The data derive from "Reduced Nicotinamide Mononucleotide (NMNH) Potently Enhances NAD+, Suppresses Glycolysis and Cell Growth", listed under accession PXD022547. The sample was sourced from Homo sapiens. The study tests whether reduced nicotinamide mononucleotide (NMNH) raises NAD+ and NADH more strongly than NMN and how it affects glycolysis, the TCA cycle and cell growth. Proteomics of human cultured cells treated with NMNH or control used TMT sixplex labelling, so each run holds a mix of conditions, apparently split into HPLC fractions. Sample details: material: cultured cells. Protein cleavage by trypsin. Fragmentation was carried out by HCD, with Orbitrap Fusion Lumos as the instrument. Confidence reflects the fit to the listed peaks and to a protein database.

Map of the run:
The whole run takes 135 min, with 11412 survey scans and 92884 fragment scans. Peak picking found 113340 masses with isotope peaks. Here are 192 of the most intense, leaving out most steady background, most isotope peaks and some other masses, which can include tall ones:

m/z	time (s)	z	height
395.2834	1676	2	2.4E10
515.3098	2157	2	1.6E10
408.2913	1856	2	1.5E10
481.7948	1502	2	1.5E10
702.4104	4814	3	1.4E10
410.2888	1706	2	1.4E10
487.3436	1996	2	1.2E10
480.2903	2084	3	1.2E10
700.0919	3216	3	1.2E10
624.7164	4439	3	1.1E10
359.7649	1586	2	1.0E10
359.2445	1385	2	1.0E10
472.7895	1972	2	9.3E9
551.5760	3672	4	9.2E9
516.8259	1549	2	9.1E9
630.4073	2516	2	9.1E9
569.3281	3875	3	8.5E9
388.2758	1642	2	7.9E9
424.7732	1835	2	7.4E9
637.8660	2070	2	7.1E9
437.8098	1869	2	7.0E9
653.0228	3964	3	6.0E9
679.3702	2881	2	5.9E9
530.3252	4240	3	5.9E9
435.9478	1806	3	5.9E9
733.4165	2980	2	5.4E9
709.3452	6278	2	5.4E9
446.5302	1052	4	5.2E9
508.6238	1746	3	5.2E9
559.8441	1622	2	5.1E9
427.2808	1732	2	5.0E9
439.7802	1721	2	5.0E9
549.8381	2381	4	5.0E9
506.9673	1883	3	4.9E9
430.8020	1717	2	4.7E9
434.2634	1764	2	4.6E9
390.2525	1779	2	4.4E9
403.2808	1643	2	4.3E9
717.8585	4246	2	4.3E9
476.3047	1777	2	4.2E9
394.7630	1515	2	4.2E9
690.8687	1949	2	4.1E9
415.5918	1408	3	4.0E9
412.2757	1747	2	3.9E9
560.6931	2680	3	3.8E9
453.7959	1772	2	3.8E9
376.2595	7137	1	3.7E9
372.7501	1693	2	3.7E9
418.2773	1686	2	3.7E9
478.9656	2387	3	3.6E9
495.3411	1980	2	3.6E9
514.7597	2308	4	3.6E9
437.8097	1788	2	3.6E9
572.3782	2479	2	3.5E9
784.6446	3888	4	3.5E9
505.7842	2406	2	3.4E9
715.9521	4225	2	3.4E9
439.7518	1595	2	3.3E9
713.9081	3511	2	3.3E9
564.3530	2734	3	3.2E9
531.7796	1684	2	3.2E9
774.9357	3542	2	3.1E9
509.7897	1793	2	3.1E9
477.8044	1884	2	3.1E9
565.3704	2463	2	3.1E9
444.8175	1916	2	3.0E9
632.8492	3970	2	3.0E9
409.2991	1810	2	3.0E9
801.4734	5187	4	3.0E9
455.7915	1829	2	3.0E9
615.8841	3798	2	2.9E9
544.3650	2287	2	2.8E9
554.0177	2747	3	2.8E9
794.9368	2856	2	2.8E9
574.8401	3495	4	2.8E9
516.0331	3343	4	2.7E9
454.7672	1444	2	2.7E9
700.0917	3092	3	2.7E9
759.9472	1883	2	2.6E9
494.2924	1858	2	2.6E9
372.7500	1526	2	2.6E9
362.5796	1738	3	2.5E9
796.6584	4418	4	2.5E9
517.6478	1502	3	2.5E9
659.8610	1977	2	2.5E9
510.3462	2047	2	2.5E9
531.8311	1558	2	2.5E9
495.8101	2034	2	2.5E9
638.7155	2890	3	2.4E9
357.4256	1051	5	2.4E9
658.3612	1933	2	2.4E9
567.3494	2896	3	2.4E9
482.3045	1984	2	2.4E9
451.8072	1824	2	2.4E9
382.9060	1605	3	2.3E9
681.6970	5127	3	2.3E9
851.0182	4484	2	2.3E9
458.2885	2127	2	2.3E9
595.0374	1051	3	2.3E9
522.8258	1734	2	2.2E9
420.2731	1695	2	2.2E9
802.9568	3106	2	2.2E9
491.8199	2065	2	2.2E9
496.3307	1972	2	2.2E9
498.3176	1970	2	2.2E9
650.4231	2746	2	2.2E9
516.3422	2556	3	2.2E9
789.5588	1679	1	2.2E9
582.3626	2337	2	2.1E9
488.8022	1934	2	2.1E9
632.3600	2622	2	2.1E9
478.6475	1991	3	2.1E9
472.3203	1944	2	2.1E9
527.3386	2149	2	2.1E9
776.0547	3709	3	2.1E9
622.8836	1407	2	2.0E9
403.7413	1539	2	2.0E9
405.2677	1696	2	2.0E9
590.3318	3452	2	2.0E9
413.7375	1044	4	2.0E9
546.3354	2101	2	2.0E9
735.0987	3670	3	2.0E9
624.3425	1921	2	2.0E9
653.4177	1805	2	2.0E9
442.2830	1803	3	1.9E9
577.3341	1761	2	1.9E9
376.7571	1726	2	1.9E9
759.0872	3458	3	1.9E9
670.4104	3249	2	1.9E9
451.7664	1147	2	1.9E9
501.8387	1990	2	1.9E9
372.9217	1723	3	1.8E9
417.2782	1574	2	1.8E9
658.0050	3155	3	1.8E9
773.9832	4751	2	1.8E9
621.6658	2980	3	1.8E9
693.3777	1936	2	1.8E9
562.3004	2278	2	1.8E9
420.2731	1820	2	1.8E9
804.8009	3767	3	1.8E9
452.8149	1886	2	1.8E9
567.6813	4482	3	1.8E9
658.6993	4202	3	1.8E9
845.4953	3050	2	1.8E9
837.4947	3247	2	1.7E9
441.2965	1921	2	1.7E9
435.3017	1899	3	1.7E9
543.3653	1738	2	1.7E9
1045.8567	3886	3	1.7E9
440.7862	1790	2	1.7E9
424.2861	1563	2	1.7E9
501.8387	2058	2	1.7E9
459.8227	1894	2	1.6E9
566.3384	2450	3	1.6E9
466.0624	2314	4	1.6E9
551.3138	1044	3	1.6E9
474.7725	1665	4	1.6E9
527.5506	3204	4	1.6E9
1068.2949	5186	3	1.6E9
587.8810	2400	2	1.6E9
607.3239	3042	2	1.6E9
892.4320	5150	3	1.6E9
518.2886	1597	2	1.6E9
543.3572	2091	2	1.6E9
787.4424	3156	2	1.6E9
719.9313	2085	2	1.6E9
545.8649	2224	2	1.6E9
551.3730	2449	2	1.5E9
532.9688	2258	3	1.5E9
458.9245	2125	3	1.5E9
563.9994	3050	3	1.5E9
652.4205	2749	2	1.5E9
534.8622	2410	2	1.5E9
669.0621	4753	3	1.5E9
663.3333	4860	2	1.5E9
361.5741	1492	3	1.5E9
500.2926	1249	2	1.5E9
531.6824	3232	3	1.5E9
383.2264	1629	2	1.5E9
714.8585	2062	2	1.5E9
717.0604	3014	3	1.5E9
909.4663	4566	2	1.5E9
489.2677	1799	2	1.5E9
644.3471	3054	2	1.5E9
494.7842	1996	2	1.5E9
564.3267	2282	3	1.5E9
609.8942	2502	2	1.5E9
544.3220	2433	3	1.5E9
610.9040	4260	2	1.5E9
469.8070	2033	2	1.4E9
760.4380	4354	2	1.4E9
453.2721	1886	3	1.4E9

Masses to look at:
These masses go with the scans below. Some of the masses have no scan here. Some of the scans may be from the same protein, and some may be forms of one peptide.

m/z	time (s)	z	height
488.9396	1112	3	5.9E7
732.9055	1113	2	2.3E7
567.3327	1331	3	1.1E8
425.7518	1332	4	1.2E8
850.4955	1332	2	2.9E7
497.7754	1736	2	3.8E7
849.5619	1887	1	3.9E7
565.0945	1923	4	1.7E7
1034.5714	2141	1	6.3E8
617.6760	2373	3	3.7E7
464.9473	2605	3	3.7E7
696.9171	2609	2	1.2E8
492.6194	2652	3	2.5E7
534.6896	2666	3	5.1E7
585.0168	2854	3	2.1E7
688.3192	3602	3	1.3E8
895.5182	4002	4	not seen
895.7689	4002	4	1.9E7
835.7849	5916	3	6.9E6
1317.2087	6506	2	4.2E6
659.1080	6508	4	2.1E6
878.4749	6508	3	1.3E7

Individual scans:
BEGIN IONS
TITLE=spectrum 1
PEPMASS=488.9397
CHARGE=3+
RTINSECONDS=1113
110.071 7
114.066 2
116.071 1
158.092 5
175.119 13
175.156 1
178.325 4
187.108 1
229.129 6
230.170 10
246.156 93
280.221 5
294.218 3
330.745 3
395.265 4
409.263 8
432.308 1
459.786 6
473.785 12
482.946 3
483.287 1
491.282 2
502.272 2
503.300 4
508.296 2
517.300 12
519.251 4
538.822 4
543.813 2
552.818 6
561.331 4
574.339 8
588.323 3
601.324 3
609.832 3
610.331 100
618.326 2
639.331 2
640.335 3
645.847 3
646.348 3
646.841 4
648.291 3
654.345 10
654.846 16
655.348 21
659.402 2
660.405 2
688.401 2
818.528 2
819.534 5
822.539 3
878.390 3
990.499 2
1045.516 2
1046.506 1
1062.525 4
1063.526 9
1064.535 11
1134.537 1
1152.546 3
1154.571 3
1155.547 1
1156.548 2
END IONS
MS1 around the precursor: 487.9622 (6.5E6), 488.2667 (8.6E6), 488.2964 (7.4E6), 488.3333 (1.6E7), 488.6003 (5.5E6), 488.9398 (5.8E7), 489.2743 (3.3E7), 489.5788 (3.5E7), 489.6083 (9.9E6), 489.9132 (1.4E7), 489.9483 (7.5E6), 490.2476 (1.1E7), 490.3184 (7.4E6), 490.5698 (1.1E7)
Labelled peaks:
mz,ion
158.092,y1-NH3
175.119,y1
229.129,y2-NH3
230.170,whole tag
246.156,y2
294.218,b1 2+
409.263,b3 2+
473.785,b4 2+
508.296,b5-H2O 2+
517.300,b5 2+
519.251,y5
543.813,b6-H2O 2+
552.818,b6 2+
601.324,b7-H2O 2+
610.331,b7 2+
645.847,b8 2+
646.348,b8 2+ isotope
648.291,y6
878.390,y8
Ranked matches:
* (+229.16)-K(+229.16)TEESADAR (prob. 99%)
Source protein: Laminin subunit beta-1 (LAMB1, P07942)

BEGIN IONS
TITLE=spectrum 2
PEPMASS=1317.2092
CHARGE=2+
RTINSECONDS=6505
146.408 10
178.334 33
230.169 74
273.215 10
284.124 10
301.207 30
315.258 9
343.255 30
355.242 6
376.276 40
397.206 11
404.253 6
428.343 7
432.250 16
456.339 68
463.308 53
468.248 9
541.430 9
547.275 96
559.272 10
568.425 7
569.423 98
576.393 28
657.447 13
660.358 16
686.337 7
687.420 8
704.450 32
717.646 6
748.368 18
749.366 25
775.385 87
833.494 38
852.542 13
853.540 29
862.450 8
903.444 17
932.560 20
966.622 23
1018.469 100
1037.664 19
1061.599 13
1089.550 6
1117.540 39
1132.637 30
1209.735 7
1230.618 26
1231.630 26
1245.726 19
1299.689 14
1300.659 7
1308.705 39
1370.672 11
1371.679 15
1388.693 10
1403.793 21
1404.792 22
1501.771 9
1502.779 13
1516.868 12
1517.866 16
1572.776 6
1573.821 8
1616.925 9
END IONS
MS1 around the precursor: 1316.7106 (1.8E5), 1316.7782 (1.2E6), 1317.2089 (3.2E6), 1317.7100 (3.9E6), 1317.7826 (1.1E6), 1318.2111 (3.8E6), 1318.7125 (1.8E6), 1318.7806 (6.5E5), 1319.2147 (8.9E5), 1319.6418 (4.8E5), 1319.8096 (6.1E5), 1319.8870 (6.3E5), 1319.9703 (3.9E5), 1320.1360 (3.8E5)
Labelled peaks:
mz,ion
230.169,whole tag
273.215,a1
301.207,b1
376.276,y1
404.253,a2
432.250,b2
463.308,y2
547.275,b3
576.393,y3
660.358,b4
687.420,y4-NH3
704.450,y4
775.385,b5
833.494,y5
903.444,b6
932.560,y6
1018.469,b7
1061.599,y7
1089.550,a8
1117.540,b8
1132.637,y8
1230.618,b9
1231.630,b9 isotope
1245.726,y9
1308.705,parent-NH3 2+
1370.672,b11-H2O
1371.679,b11-H2O isotope
1388.693,b11
1403.793,y11
1404.792,y11 isotope
1501.771,b12
1502.779,b12 isotope
1516.868,y12
1517.866,y12 isotope
Ranked matches:
* (+229.16)-AMDLDQDVLSALAEVEQLSK(+229.16) (prob. 99%)
Source protein: Laminin subunit beta-1 (LAMB1, P07942)

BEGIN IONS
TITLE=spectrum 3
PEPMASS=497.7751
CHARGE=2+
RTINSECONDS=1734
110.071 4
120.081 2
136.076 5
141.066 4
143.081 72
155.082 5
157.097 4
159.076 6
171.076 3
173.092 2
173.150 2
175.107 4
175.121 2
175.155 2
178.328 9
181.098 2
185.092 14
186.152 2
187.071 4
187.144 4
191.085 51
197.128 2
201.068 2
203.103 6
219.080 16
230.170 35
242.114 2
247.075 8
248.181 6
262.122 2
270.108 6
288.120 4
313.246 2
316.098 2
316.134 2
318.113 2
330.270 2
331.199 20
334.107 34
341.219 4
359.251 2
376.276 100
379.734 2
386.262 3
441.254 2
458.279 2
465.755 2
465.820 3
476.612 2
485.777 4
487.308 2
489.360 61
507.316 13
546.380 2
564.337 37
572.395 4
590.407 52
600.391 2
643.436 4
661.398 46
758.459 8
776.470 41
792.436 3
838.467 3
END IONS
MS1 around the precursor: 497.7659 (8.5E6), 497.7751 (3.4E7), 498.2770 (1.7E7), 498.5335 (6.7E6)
Labelled peaks:
mz,ion
155.082,AT-H2O internal
159.076,DA-CO internal
173.092,AT internal
187.071,DA internal
191.085,a2
201.068,b2-H2O
219.080,b2
230.170,whole tag
247.075,MD internal
270.108,DAT-H2O internal
288.120,DAT internal
316.098,b3-H2O
318.113,MDA internal
334.107,b3
359.251,y1-NH3
376.276,y1
379.734,y5-H2O 2+
489.360,y2
572.395,y3-H2O
590.407,y3
643.436,y4-H2O
758.459,y5-H2O
776.470,y5
Ranked matches:
* SMDATLK(+229.16) (prob. 95%)
Source protein: Charged multivesicular body protein 1b (CHMP1B, Q7LBR1)

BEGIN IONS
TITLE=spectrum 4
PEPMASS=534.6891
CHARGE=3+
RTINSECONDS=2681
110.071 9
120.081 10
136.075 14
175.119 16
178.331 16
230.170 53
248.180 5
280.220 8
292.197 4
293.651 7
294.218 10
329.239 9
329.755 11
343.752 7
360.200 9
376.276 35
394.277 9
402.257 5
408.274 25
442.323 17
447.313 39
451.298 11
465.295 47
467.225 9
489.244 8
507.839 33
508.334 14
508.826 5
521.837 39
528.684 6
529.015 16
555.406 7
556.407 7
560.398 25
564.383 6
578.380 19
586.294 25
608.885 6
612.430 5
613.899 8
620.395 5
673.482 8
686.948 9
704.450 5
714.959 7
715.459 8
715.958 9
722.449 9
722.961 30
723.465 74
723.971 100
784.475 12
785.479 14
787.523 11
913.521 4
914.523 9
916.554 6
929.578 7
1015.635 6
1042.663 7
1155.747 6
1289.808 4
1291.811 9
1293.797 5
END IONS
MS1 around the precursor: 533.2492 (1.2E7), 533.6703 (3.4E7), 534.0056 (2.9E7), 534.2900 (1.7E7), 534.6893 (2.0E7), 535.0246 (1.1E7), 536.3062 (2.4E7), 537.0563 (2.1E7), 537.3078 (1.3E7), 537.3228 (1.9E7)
Labelled peaks:
mz,ion
230.170,whole tag
294.218,b1 2+
343.752,b2 2+
376.276,y1
408.274,b3 2+
447.313,y2
465.295,b4 2+
521.837,b5 2+
528.684,parent-H2O 3+
529.015,parent-NH3 3+
560.398,y3
578.380,b6 2+
613.899,b7 2+
673.482,y4
787.523,y5
929.578,b4
1015.635,y7
1042.663,b5
1155.747,b6
Ranked matches:
* (+229.16)-K(+229.16)VENLIAK(+229.16) (prob. 99%)
Source protein: Laminin subunit beta-1 (LAMB1, P07942)

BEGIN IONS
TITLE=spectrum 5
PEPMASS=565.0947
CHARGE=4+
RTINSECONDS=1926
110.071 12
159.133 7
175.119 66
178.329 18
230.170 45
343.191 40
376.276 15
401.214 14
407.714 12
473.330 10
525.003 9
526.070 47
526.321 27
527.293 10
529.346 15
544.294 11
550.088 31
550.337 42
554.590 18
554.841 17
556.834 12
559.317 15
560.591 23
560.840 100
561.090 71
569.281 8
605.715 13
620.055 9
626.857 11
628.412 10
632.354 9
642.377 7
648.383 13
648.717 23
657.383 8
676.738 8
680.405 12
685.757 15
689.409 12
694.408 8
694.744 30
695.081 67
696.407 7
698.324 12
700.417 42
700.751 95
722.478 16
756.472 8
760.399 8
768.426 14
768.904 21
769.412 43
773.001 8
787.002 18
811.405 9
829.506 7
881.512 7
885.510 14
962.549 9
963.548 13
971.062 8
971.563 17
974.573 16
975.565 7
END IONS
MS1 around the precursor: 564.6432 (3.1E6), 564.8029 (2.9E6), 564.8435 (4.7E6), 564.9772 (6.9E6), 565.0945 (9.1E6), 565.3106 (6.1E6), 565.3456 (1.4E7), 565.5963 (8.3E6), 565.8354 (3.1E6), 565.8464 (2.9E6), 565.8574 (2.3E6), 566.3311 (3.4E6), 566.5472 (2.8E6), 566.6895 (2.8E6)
Labelled peaks:
mz,ion
175.119,y1
230.170,whole tag
343.191,y5 2+
401.214,y3
407.714,y6 2+
525.003,b8 3+
560.591,parent-H2O 4+
560.840,parent-NH3 4+
561.090,parent-NH3 4+ isotope
695.081,b12 3+
722.478,b7 2+
787.002,b8 2+
Ranked matches:
* (+229.16)-SIK(+229.16)GK(+229.16)LEEQRPER (prob. 90%)
Source protein: Translationally-controlled tumor protein (TPT1, P13693)

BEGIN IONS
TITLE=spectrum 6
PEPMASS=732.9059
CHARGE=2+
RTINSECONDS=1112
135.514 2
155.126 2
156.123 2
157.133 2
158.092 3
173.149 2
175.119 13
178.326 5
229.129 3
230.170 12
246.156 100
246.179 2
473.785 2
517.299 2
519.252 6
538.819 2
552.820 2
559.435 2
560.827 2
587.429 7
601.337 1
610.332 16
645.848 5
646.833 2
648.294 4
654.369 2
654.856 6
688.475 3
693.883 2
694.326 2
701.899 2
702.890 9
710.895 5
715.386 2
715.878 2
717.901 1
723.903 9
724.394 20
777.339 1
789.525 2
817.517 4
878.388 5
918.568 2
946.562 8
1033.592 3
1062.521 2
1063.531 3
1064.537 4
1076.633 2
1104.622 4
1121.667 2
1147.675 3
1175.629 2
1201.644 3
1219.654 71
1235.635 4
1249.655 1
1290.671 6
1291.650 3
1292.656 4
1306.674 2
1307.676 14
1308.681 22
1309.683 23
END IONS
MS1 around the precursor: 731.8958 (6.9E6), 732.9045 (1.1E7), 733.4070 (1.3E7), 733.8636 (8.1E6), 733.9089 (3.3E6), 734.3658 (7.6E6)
The same neutral mass as scan 1, at another charge and at about the same time. The peaks in common include scan 1's b6 2+, b7 2+, b8 2+, y1, y2, y5, y6 and y8.
Labelled peaks:
mz,ion
158.092,y1-NH3
175.119,y1
229.129,y2-NH3
230.170,whole tag
246.156,y2
473.785,b4 2+
517.299,b5 2+
519.252,y5
552.820,b6 2+
559.435,a1
587.429,b1
610.332,b7 2+
645.848,b8 2+
648.294,y6
688.475,b2
723.903,parent-H2O 2+
724.394,parent-NH3 2+
777.339,y7
789.525,a3
817.517,b3
878.388,y8
918.568,a4
946.562,b4
1033.592,b5
1076.633,a6
1104.622,b6
1201.644,b7-H2O
1219.654,b7
Ranked matches:
* (+229.16)-K(+229.16)TEESADAR (prob. 99%)
Source protein: Laminin subunit beta-1 (LAMB1, P07942)

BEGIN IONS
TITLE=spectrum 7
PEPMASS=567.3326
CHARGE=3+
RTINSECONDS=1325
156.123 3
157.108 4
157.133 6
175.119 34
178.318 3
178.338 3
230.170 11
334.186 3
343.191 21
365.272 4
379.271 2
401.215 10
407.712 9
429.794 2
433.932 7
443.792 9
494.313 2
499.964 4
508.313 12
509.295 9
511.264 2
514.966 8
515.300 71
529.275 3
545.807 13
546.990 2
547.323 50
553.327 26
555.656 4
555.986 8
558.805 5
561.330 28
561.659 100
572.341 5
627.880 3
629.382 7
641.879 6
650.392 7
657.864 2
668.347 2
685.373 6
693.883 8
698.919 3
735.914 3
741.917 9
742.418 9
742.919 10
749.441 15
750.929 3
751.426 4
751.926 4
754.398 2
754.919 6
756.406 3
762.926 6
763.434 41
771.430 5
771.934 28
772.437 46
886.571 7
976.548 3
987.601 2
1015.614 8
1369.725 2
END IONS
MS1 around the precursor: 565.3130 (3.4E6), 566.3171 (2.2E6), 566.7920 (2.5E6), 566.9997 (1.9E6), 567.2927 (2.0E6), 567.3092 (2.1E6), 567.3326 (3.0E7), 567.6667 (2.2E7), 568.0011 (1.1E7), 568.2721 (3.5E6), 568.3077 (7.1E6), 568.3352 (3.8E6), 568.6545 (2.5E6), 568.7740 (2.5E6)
Against scan 5, this peptide measures about 557.37 Da lighter. Recurring here: that scan's y1, y3, y5 2+ and y6 2+. Moved by the same mass, divided by the ion's charge: scan 5's b7 2+ to 443.792 (b4 2+ here), b8 2+ to 508.313 (b5 2+ here).
Labelled peaks:
mz,ion
157.108,y1-H2O
175.119,y1
230.170,whole tag
334.186,y5-H2O 2+
343.191,y5 2+
379.271,b3 2+
401.215,y3
407.712,y6 2+
443.792,b4 2+
508.313,b5 2+
511.264,EQRP internal
561.330,parent-H2O 3+
561.659,parent-NH3 3+
572.341,b6 2+
641.879,b7-NH3 2+
650.392,b7 2+
668.347,y5-NH3
685.373,y5
698.919,b8 2+
763.434,b9 2+
886.571,b4
1015.614,b5
Ranked matches:
* (+229.16)-GK(+229.16)LEEQRPER (prob. 99%)
Source protein: Translationally-controlled tumor protein (TPT1, P13693)

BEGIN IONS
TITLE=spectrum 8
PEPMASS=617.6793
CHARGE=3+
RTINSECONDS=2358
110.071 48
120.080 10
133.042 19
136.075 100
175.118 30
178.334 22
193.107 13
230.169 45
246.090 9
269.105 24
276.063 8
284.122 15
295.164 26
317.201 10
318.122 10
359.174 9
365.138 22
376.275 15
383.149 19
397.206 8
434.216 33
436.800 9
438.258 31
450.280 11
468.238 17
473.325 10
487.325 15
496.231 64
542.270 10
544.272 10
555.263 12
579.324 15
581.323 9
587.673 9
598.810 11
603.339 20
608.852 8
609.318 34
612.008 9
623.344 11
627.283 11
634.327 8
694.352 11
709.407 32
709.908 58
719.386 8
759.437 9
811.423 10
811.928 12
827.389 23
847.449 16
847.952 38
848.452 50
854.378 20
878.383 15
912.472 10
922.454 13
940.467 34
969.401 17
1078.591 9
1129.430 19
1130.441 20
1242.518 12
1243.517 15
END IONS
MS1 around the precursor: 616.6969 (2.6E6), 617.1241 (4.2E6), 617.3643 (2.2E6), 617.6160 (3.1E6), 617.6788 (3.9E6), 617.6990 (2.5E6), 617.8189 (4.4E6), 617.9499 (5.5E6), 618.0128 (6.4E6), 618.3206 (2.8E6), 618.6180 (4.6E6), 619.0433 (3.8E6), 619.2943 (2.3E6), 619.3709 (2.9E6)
Labelled peaks:
mz,ion
133.042,immonium C(cam)
175.118,y1
230.169,whole tag
317.201,b1
318.122,y2-NH3
434.216,y3
436.800,b4 2+
487.325,b5 2+
709.407,b9 2+
878.383,y7
Ranked matches:
* (+229.16)-SVVK(+229.16)TPMTDVC(+57.02)R (prob. 90%)
Source protein: Laminin subunit beta-1 (LAMB1, P07942)

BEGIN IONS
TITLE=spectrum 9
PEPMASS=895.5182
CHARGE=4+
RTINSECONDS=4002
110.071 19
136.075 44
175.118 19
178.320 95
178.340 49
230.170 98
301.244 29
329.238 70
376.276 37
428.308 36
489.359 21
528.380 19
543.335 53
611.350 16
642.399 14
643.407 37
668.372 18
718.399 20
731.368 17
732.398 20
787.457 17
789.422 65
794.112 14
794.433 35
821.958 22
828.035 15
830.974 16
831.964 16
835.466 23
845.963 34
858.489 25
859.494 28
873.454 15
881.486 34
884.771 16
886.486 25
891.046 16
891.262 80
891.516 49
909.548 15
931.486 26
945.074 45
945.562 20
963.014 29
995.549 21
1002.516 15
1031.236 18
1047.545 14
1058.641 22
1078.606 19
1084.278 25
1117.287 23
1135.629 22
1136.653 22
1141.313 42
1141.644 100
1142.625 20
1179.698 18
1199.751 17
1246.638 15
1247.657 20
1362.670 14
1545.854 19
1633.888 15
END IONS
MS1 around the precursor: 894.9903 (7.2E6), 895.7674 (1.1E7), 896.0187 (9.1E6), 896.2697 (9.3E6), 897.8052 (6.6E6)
Labelled peaks:
mz,ion
136.075,immonium Y
230.170,whole tag
301.244,a1
329.238,b1
376.276,y1
489.359,y2
543.335,y8-NH3 2+
611.350,b6 2+
668.372,b7 2+
732.398,b8 2+
789.422,b9 2+
794.112,b16 3+
828.035,y13 2+
845.963,b10 2+
881.486,b11 2+
891.262,parent-NH3 4+
891.516,parent-NH3 4+ isotope
909.548,y14 2+
945.074,y15 2+
963.014,b12 2+
1047.545,b14-NH3 2+
1058.641,y17 2+
1084.278,y24 3+
1179.698,y19 2+
1199.751,y9
1545.854,b23 2+
Ranked matches:
* (+229.16)-VNEYK(+229.16)ENQNIAYVSLRPAQTTVLIK(+229.16) (prob. 90%)
Source protein: WD repeat-containing protein 76 (WDR76, Q9H967)

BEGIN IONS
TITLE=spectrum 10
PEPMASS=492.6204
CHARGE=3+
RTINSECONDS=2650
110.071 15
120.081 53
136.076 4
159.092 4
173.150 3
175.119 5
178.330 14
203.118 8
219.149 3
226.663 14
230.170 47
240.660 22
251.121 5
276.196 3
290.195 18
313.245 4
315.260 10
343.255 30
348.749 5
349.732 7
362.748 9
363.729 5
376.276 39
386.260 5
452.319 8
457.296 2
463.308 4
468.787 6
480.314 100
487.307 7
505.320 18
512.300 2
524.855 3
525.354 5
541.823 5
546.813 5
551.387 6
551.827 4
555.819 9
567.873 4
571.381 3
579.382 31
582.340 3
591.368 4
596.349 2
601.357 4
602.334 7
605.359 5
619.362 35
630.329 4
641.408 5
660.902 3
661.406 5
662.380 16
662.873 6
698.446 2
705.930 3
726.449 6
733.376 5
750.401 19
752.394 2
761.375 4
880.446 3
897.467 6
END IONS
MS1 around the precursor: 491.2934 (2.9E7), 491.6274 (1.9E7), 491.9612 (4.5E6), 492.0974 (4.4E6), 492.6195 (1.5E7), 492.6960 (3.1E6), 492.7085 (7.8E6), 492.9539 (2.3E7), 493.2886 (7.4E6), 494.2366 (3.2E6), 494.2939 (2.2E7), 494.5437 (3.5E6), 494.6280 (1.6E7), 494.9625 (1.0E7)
Labelled peaks:
mz,ion
110.071,immonium H
120.081,immonium F
230.170,whole tag
240.660,b2 2+
290.195,b3 2+
315.260,a1
343.255,b1
363.729,b4 2+
376.276,y1
452.319,a2
480.314,b2
487.307,y2-H2O
505.320,y2
551.387,a3
579.382,b3
601.357,y3-H2O
602.334,y3-NH3
619.362,y3
726.449,b4
733.376,y4-NH3
750.401,y4
880.446,y5-NH3
897.467,y5
Ranked matches:
* (+229.16)-IHVFMNEK(+229.16) (prob. 99%)
Source protein: WD repeat-containing protein 76 (WDR76, Q9H967)

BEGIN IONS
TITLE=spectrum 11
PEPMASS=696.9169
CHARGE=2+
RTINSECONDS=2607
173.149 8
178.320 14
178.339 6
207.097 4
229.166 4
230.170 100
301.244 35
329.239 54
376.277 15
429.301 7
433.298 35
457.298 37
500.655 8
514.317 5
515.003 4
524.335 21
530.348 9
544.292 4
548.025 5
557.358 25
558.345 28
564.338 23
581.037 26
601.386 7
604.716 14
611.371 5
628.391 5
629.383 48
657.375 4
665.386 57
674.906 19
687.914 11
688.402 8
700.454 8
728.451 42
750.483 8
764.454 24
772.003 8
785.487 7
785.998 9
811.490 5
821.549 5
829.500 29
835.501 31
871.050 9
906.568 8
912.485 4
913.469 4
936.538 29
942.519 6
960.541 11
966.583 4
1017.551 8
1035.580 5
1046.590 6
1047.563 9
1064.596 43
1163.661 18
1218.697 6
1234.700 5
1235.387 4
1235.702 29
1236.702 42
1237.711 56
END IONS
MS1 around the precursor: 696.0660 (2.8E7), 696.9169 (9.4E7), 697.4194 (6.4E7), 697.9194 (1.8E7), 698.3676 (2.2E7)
Labelled peaks:
mz,ion
230.170,whole tag
301.244,a1
329.239,b1
376.277,y1
429.301,a2
433.298,y2
457.298,b2
530.348,a3
558.345,b3
564.338,y3
601.386,a4
611.371,b4-H2O
629.383,b4
665.386,y4
687.914,parent-H2O 2+
688.402,parent-NH3 2+
700.454,a5
728.451,b5
764.454,y5
811.490,b6-H2O
829.500,b6
936.538,y7
960.541,b7
1046.590,y8-H2O
1047.563,y8-NH3
1064.596,y8
Ranked matches:
* (+229.16)-VQTAVTMGK(+229.16) (prob. 99%)
Source protein: Charged multivesicular body protein 1b (CHMP1B, Q7LBR1)

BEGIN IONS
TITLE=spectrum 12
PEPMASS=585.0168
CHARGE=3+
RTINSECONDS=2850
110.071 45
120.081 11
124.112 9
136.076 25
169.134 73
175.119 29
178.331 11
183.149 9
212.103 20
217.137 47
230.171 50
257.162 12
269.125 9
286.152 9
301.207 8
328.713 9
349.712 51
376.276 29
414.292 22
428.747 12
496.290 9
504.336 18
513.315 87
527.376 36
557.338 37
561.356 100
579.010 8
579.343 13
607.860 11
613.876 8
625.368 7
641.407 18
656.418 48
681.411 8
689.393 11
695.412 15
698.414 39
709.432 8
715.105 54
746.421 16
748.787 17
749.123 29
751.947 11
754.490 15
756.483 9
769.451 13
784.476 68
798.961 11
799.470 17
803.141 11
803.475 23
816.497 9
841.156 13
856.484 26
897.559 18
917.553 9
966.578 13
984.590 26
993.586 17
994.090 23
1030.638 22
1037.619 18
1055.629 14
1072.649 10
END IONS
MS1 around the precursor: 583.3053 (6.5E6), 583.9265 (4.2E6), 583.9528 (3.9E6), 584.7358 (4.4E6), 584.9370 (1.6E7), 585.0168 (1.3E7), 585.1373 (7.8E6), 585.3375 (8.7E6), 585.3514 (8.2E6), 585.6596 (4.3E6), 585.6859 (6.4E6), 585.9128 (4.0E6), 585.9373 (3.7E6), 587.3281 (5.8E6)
Labelled peaks:
mz,ion
110.071,immonium H
230.171,whole tag
301.207,b1
349.712,y4 2+
376.276,y1
414.292,b2
428.747,y6 2+
504.336,y2
527.376,b3
561.356,y3
579.010,parent-H2O 3+
579.343,parent-NH3 3+
656.418,b4
689.393,b11 2+
698.414,y4
756.483,a5
769.451,y5
784.476,b5
856.484,y6
897.559,b6
966.578,b7-H2O
984.590,b7
1037.619,b8-H2O
1055.629,b8
Ranked matches:
* (+229.16)-AILEQISAHGQK(+229.16) (prob. 99%)
Source protein: Protein FAM83H (FAM83H, Q6ZRV2)

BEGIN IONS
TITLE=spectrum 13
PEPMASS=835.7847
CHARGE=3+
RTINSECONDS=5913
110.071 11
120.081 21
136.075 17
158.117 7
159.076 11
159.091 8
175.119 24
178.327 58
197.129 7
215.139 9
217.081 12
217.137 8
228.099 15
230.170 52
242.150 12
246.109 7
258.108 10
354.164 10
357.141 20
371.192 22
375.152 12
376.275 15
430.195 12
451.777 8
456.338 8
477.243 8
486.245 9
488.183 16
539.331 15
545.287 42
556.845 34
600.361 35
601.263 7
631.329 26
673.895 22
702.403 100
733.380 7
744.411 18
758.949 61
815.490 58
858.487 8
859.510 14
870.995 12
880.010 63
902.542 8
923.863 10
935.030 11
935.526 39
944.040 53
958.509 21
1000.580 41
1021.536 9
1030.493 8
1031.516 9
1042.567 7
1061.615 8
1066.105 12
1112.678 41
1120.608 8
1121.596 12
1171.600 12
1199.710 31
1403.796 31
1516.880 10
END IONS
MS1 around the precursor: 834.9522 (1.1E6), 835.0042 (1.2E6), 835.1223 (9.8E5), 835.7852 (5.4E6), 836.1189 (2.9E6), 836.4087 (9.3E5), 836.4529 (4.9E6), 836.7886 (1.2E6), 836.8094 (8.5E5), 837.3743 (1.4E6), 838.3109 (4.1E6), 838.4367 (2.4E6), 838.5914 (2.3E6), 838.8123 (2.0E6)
Labelled peaks:
mz,ion
120.081,immonium F
159.076,b2
175.119,y1
217.081,SE internal
228.099,b3-H2O
230.170,whole tag
242.150,LQ internal
246.109,b3
258.108,QE internal
357.141,b4-H2O
371.192,LQE internal
375.152,b4
451.777,y5 2+
488.183,b5-H2O
545.287,y4
556.845,y7 2+
600.361,y8 2+
601.263,b6-H2O
673.895,y9 2+
702.403,y10 2+
758.949,y11 2+
815.490,y12 2+
870.995,y13-H2O 2+
880.010,y13 2+
902.542,y5
935.030,y14-H2O 2+
935.526,y14-NH3 2+
944.040,y14 2+
1000.580,y15 2+
1066.105,y16 2+
1112.678,y7
1199.710,y8
1403.796,y10
1516.880,y11
Ranked matches:
* TGSEMLQELLGFSPLK(+229.16)PLC(+57.02)R (prob. 99%)
Source protein: Nucleolar protein 9 (NOP9, Q86U38)

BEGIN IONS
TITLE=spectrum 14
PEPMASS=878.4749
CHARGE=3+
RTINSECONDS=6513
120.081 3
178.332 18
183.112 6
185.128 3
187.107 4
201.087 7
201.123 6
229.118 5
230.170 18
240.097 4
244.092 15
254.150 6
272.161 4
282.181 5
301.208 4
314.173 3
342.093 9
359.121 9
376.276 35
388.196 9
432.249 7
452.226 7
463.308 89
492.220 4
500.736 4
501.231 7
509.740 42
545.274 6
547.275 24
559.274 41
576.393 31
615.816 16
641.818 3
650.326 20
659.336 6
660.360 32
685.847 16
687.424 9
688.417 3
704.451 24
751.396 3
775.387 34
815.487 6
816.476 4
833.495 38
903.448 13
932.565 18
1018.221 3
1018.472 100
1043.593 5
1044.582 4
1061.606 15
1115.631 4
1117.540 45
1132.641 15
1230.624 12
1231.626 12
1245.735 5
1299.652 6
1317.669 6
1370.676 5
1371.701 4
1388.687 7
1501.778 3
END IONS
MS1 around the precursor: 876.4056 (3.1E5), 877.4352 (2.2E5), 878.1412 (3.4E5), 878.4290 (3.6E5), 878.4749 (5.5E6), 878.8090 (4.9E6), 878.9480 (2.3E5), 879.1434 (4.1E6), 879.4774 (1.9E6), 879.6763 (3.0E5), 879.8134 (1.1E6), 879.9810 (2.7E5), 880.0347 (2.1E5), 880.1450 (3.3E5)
Same neutral mass as scan 2, at another charge and at about the same time. Recurring here: scan 2's y2, y3, y4, y5, y6, y7, y8 and y9.
Labelled peaks:
mz,ion
183.112,LS-H2O internal
185.128,AL internal
201.087,AE internal
201.123,LS internal
229.118,DL internal
230.170,whole tag
244.092,DQ internal
254.150,LSA-H2O internal
272.161,LSA internal
301.208,b1
314.173,LAE internal
359.121,DQD internal
376.276,y1
432.249,b2
463.308,y2
547.275,b3
576.393,y3
660.360,b4
687.424,y4-NH3
704.451,y4
775.387,b5
815.487,y5-H2O
833.495,y5
903.448,b6
932.565,y6
1018.472,b7
1043.593,y7-H2O
1044.582,y7-NH3
1061.606,y7
1117.540,b8
1132.641,y8
1230.624,b9
1231.626,b9 isotope
1245.735,y9
1299.652,b10-H2O
1317.669,b10
1370.676,b11-H2O
1388.687,b11
1501.778,b12
Ranked matches:
* (+229.16)-AMDLDQDVLSALAEVEQLSK(+229.16) (prob. 99%)
Source protein: Laminin subunit beta-1 (LAMB1, P07942)

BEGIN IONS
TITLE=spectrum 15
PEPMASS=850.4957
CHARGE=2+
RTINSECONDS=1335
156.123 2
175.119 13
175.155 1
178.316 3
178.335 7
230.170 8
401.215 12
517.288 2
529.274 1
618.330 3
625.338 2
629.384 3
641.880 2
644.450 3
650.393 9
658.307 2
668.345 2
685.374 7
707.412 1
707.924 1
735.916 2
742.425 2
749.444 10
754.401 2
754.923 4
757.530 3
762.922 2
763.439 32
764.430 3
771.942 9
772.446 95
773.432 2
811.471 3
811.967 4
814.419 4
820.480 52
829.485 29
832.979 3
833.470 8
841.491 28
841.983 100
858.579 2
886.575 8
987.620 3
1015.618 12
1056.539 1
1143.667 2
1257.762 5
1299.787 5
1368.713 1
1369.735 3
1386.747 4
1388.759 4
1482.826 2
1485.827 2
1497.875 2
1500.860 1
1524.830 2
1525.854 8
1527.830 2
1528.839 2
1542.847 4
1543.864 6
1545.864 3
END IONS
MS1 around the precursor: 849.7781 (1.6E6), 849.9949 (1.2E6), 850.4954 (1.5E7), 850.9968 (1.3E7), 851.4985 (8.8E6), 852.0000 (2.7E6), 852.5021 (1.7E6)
Same neutral mass as scan 7, at another charge and at about the same time. Shared peaks include that scan's b4, b5, b7 2+, b9 2+, y1, y3 and y5.
Labelled peaks:
mz,ion
175.119,y1
230.170,whole tag
401.215,y3
641.880,b7-NH3 2+
644.450,b2
650.393,b7 2+
668.345,y5-NH3
685.374,y5
754.923,b9-NH3 2+
757.530,b3
763.439,b9 2+
814.419,y6
841.491,parent-H2O 2+
841.983,parent-NH3 2+
858.579,a4
886.575,b4
987.620,a5
1015.618,b5
1056.539,y8
1143.667,b6
1299.787,b7
Ranked matches:
* (+229.16)-GK(+229.16)LEEQRPER (prob. 99%)
Source protein: Translationally-controlled tumor protein (TPT1, P13693)

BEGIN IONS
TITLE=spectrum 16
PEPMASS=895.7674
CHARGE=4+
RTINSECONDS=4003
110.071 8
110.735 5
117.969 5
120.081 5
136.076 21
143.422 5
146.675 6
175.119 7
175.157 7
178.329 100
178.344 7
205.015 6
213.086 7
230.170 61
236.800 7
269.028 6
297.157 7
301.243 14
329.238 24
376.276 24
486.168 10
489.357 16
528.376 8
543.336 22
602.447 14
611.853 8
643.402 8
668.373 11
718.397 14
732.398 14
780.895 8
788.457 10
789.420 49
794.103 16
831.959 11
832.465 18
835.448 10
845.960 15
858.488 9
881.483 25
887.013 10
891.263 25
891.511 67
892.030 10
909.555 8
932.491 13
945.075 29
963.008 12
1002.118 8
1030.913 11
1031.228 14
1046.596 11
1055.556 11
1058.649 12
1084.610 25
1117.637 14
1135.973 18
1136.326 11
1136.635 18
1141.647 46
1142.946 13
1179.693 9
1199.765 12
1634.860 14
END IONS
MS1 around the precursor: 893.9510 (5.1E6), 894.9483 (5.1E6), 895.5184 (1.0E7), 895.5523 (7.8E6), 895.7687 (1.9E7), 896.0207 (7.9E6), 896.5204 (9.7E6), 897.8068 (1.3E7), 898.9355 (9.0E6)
Labelled peaks:
mz,ion
136.076,immonium Y
230.170,whole tag
297.157,PAQ internal
301.243,a1
329.238,b1
376.276,y1
489.357,y2
543.336,y8-NH3 2+
602.447,y3
668.373,b7 2+
732.398,b8 2+
780.895,b9-NH3 2+
789.420,b9 2+
794.103,b16 3+
845.960,b10 2+
881.483,b11 2+
891.263,parent-NH3 4+
891.511,parent-NH3 4+ isotope
909.555,y14 2+
945.075,y15 2+
963.008,b12 2+
1030.913,b23 3+
1058.649,y17 2+
1179.693,y19 2+
1199.765,y9
Ranked matches:
* (+229.16)-VNEYK(+229.16)ENQNIAYVSLRPAQTTVLIK(+229.16) at M+1 (prob. 99%)
Source protein: WD repeat-containing protein 76 (WDR76, Q9H967)

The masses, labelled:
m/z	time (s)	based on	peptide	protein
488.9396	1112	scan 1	(+229.16)-K(+229.16)TEESADAR	LAMB1
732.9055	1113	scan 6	(+229.16)-K(+229.16)TEESADAR	LAMB1
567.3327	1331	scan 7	(+229.16)-GK(+229.16)LEEQRPER	TPT1
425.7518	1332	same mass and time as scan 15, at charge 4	(+229.16)-GK(+229.16)LEEQRPER	TPT1
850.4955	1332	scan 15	(+229.16)-GK(+229.16)LEEQRPER	TPT1
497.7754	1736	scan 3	SMDATLK(+229.16)	CHMP1B
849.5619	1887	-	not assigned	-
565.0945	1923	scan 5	(+229.16)-SIK(+229.16)GK(+229.16)LEEQRPER	TPT1
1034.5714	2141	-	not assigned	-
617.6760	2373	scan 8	(+229.16)-SVVK(+229.16)TPMTDVC(+57.02)R	LAMB1
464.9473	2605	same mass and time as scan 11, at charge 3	(+229.16)-VQTAVTMGK(+229.16)	CHMP1B
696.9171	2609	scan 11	(+229.16)-VQTAVTMGK(+229.16)	CHMP1B
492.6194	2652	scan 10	(+229.16)-IHVFMNEK(+229.16)	WDR76
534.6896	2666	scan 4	(+229.16)-K(+229.16)VENLIAK(+229.16)	LAMB1
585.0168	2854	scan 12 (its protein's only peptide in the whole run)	(+229.16)-AILEQISAHGQK(+229.16)	FAM83H (rests on one peptide)
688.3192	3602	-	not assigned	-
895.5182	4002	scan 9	(+229.16)-VNEYK(+229.16)ENQNIAYVSLRPAQTTVLIK(+229.16)	WDR76
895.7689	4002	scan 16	(+229.16)-VNEYK(+229.16)ENQNIAYVSLRPAQTTVLIK(+229.16) at M+1	WDR76
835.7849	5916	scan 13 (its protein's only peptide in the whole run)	TGSEMLQELLGFSPLK(+229.16)PLC(+57.02)R	NOP9 (rests on one peptide)
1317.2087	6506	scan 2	(+229.16)-AMDLDQDVLSALAEVEQLSK(+229.16)	LAMB1
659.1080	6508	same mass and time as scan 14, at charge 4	(+229.16)-AMDLDQDVLSALAEVEQLSK(+229.16)	LAMB1
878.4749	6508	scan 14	(+229.16)-AMDLDQDVLSALAEVEQLSK(+229.16)	LAMB1

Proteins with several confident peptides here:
- Scans 1, 2, 4, 6, 8 and 14: 4 peptides of Laminin subunit beta-1 (LAMB1, P07942). These scans cover residues 745-756, 1444-1463 and 1700-1716 of its 1786 residues.
- Scans 3 and 11: 2 peptides of Charged multivesicular body protein 1b (CHMP1B, Q7LBR1). These scans cover residues 79-87 and 98-104 of its 199 residues.
- Scans 5, 7 and 15: 2 peptides of Translationally-controlled tumor protein (TPT1, P13693). These scans cover residues 98-110 of its 172 residues.
- Scans 9, 10 and 16: 2 peptides of WD repeat-containing protein 76 (WDR76, Q9H967). These scans cover residues 21-45 and 617-624 of its 626 residues.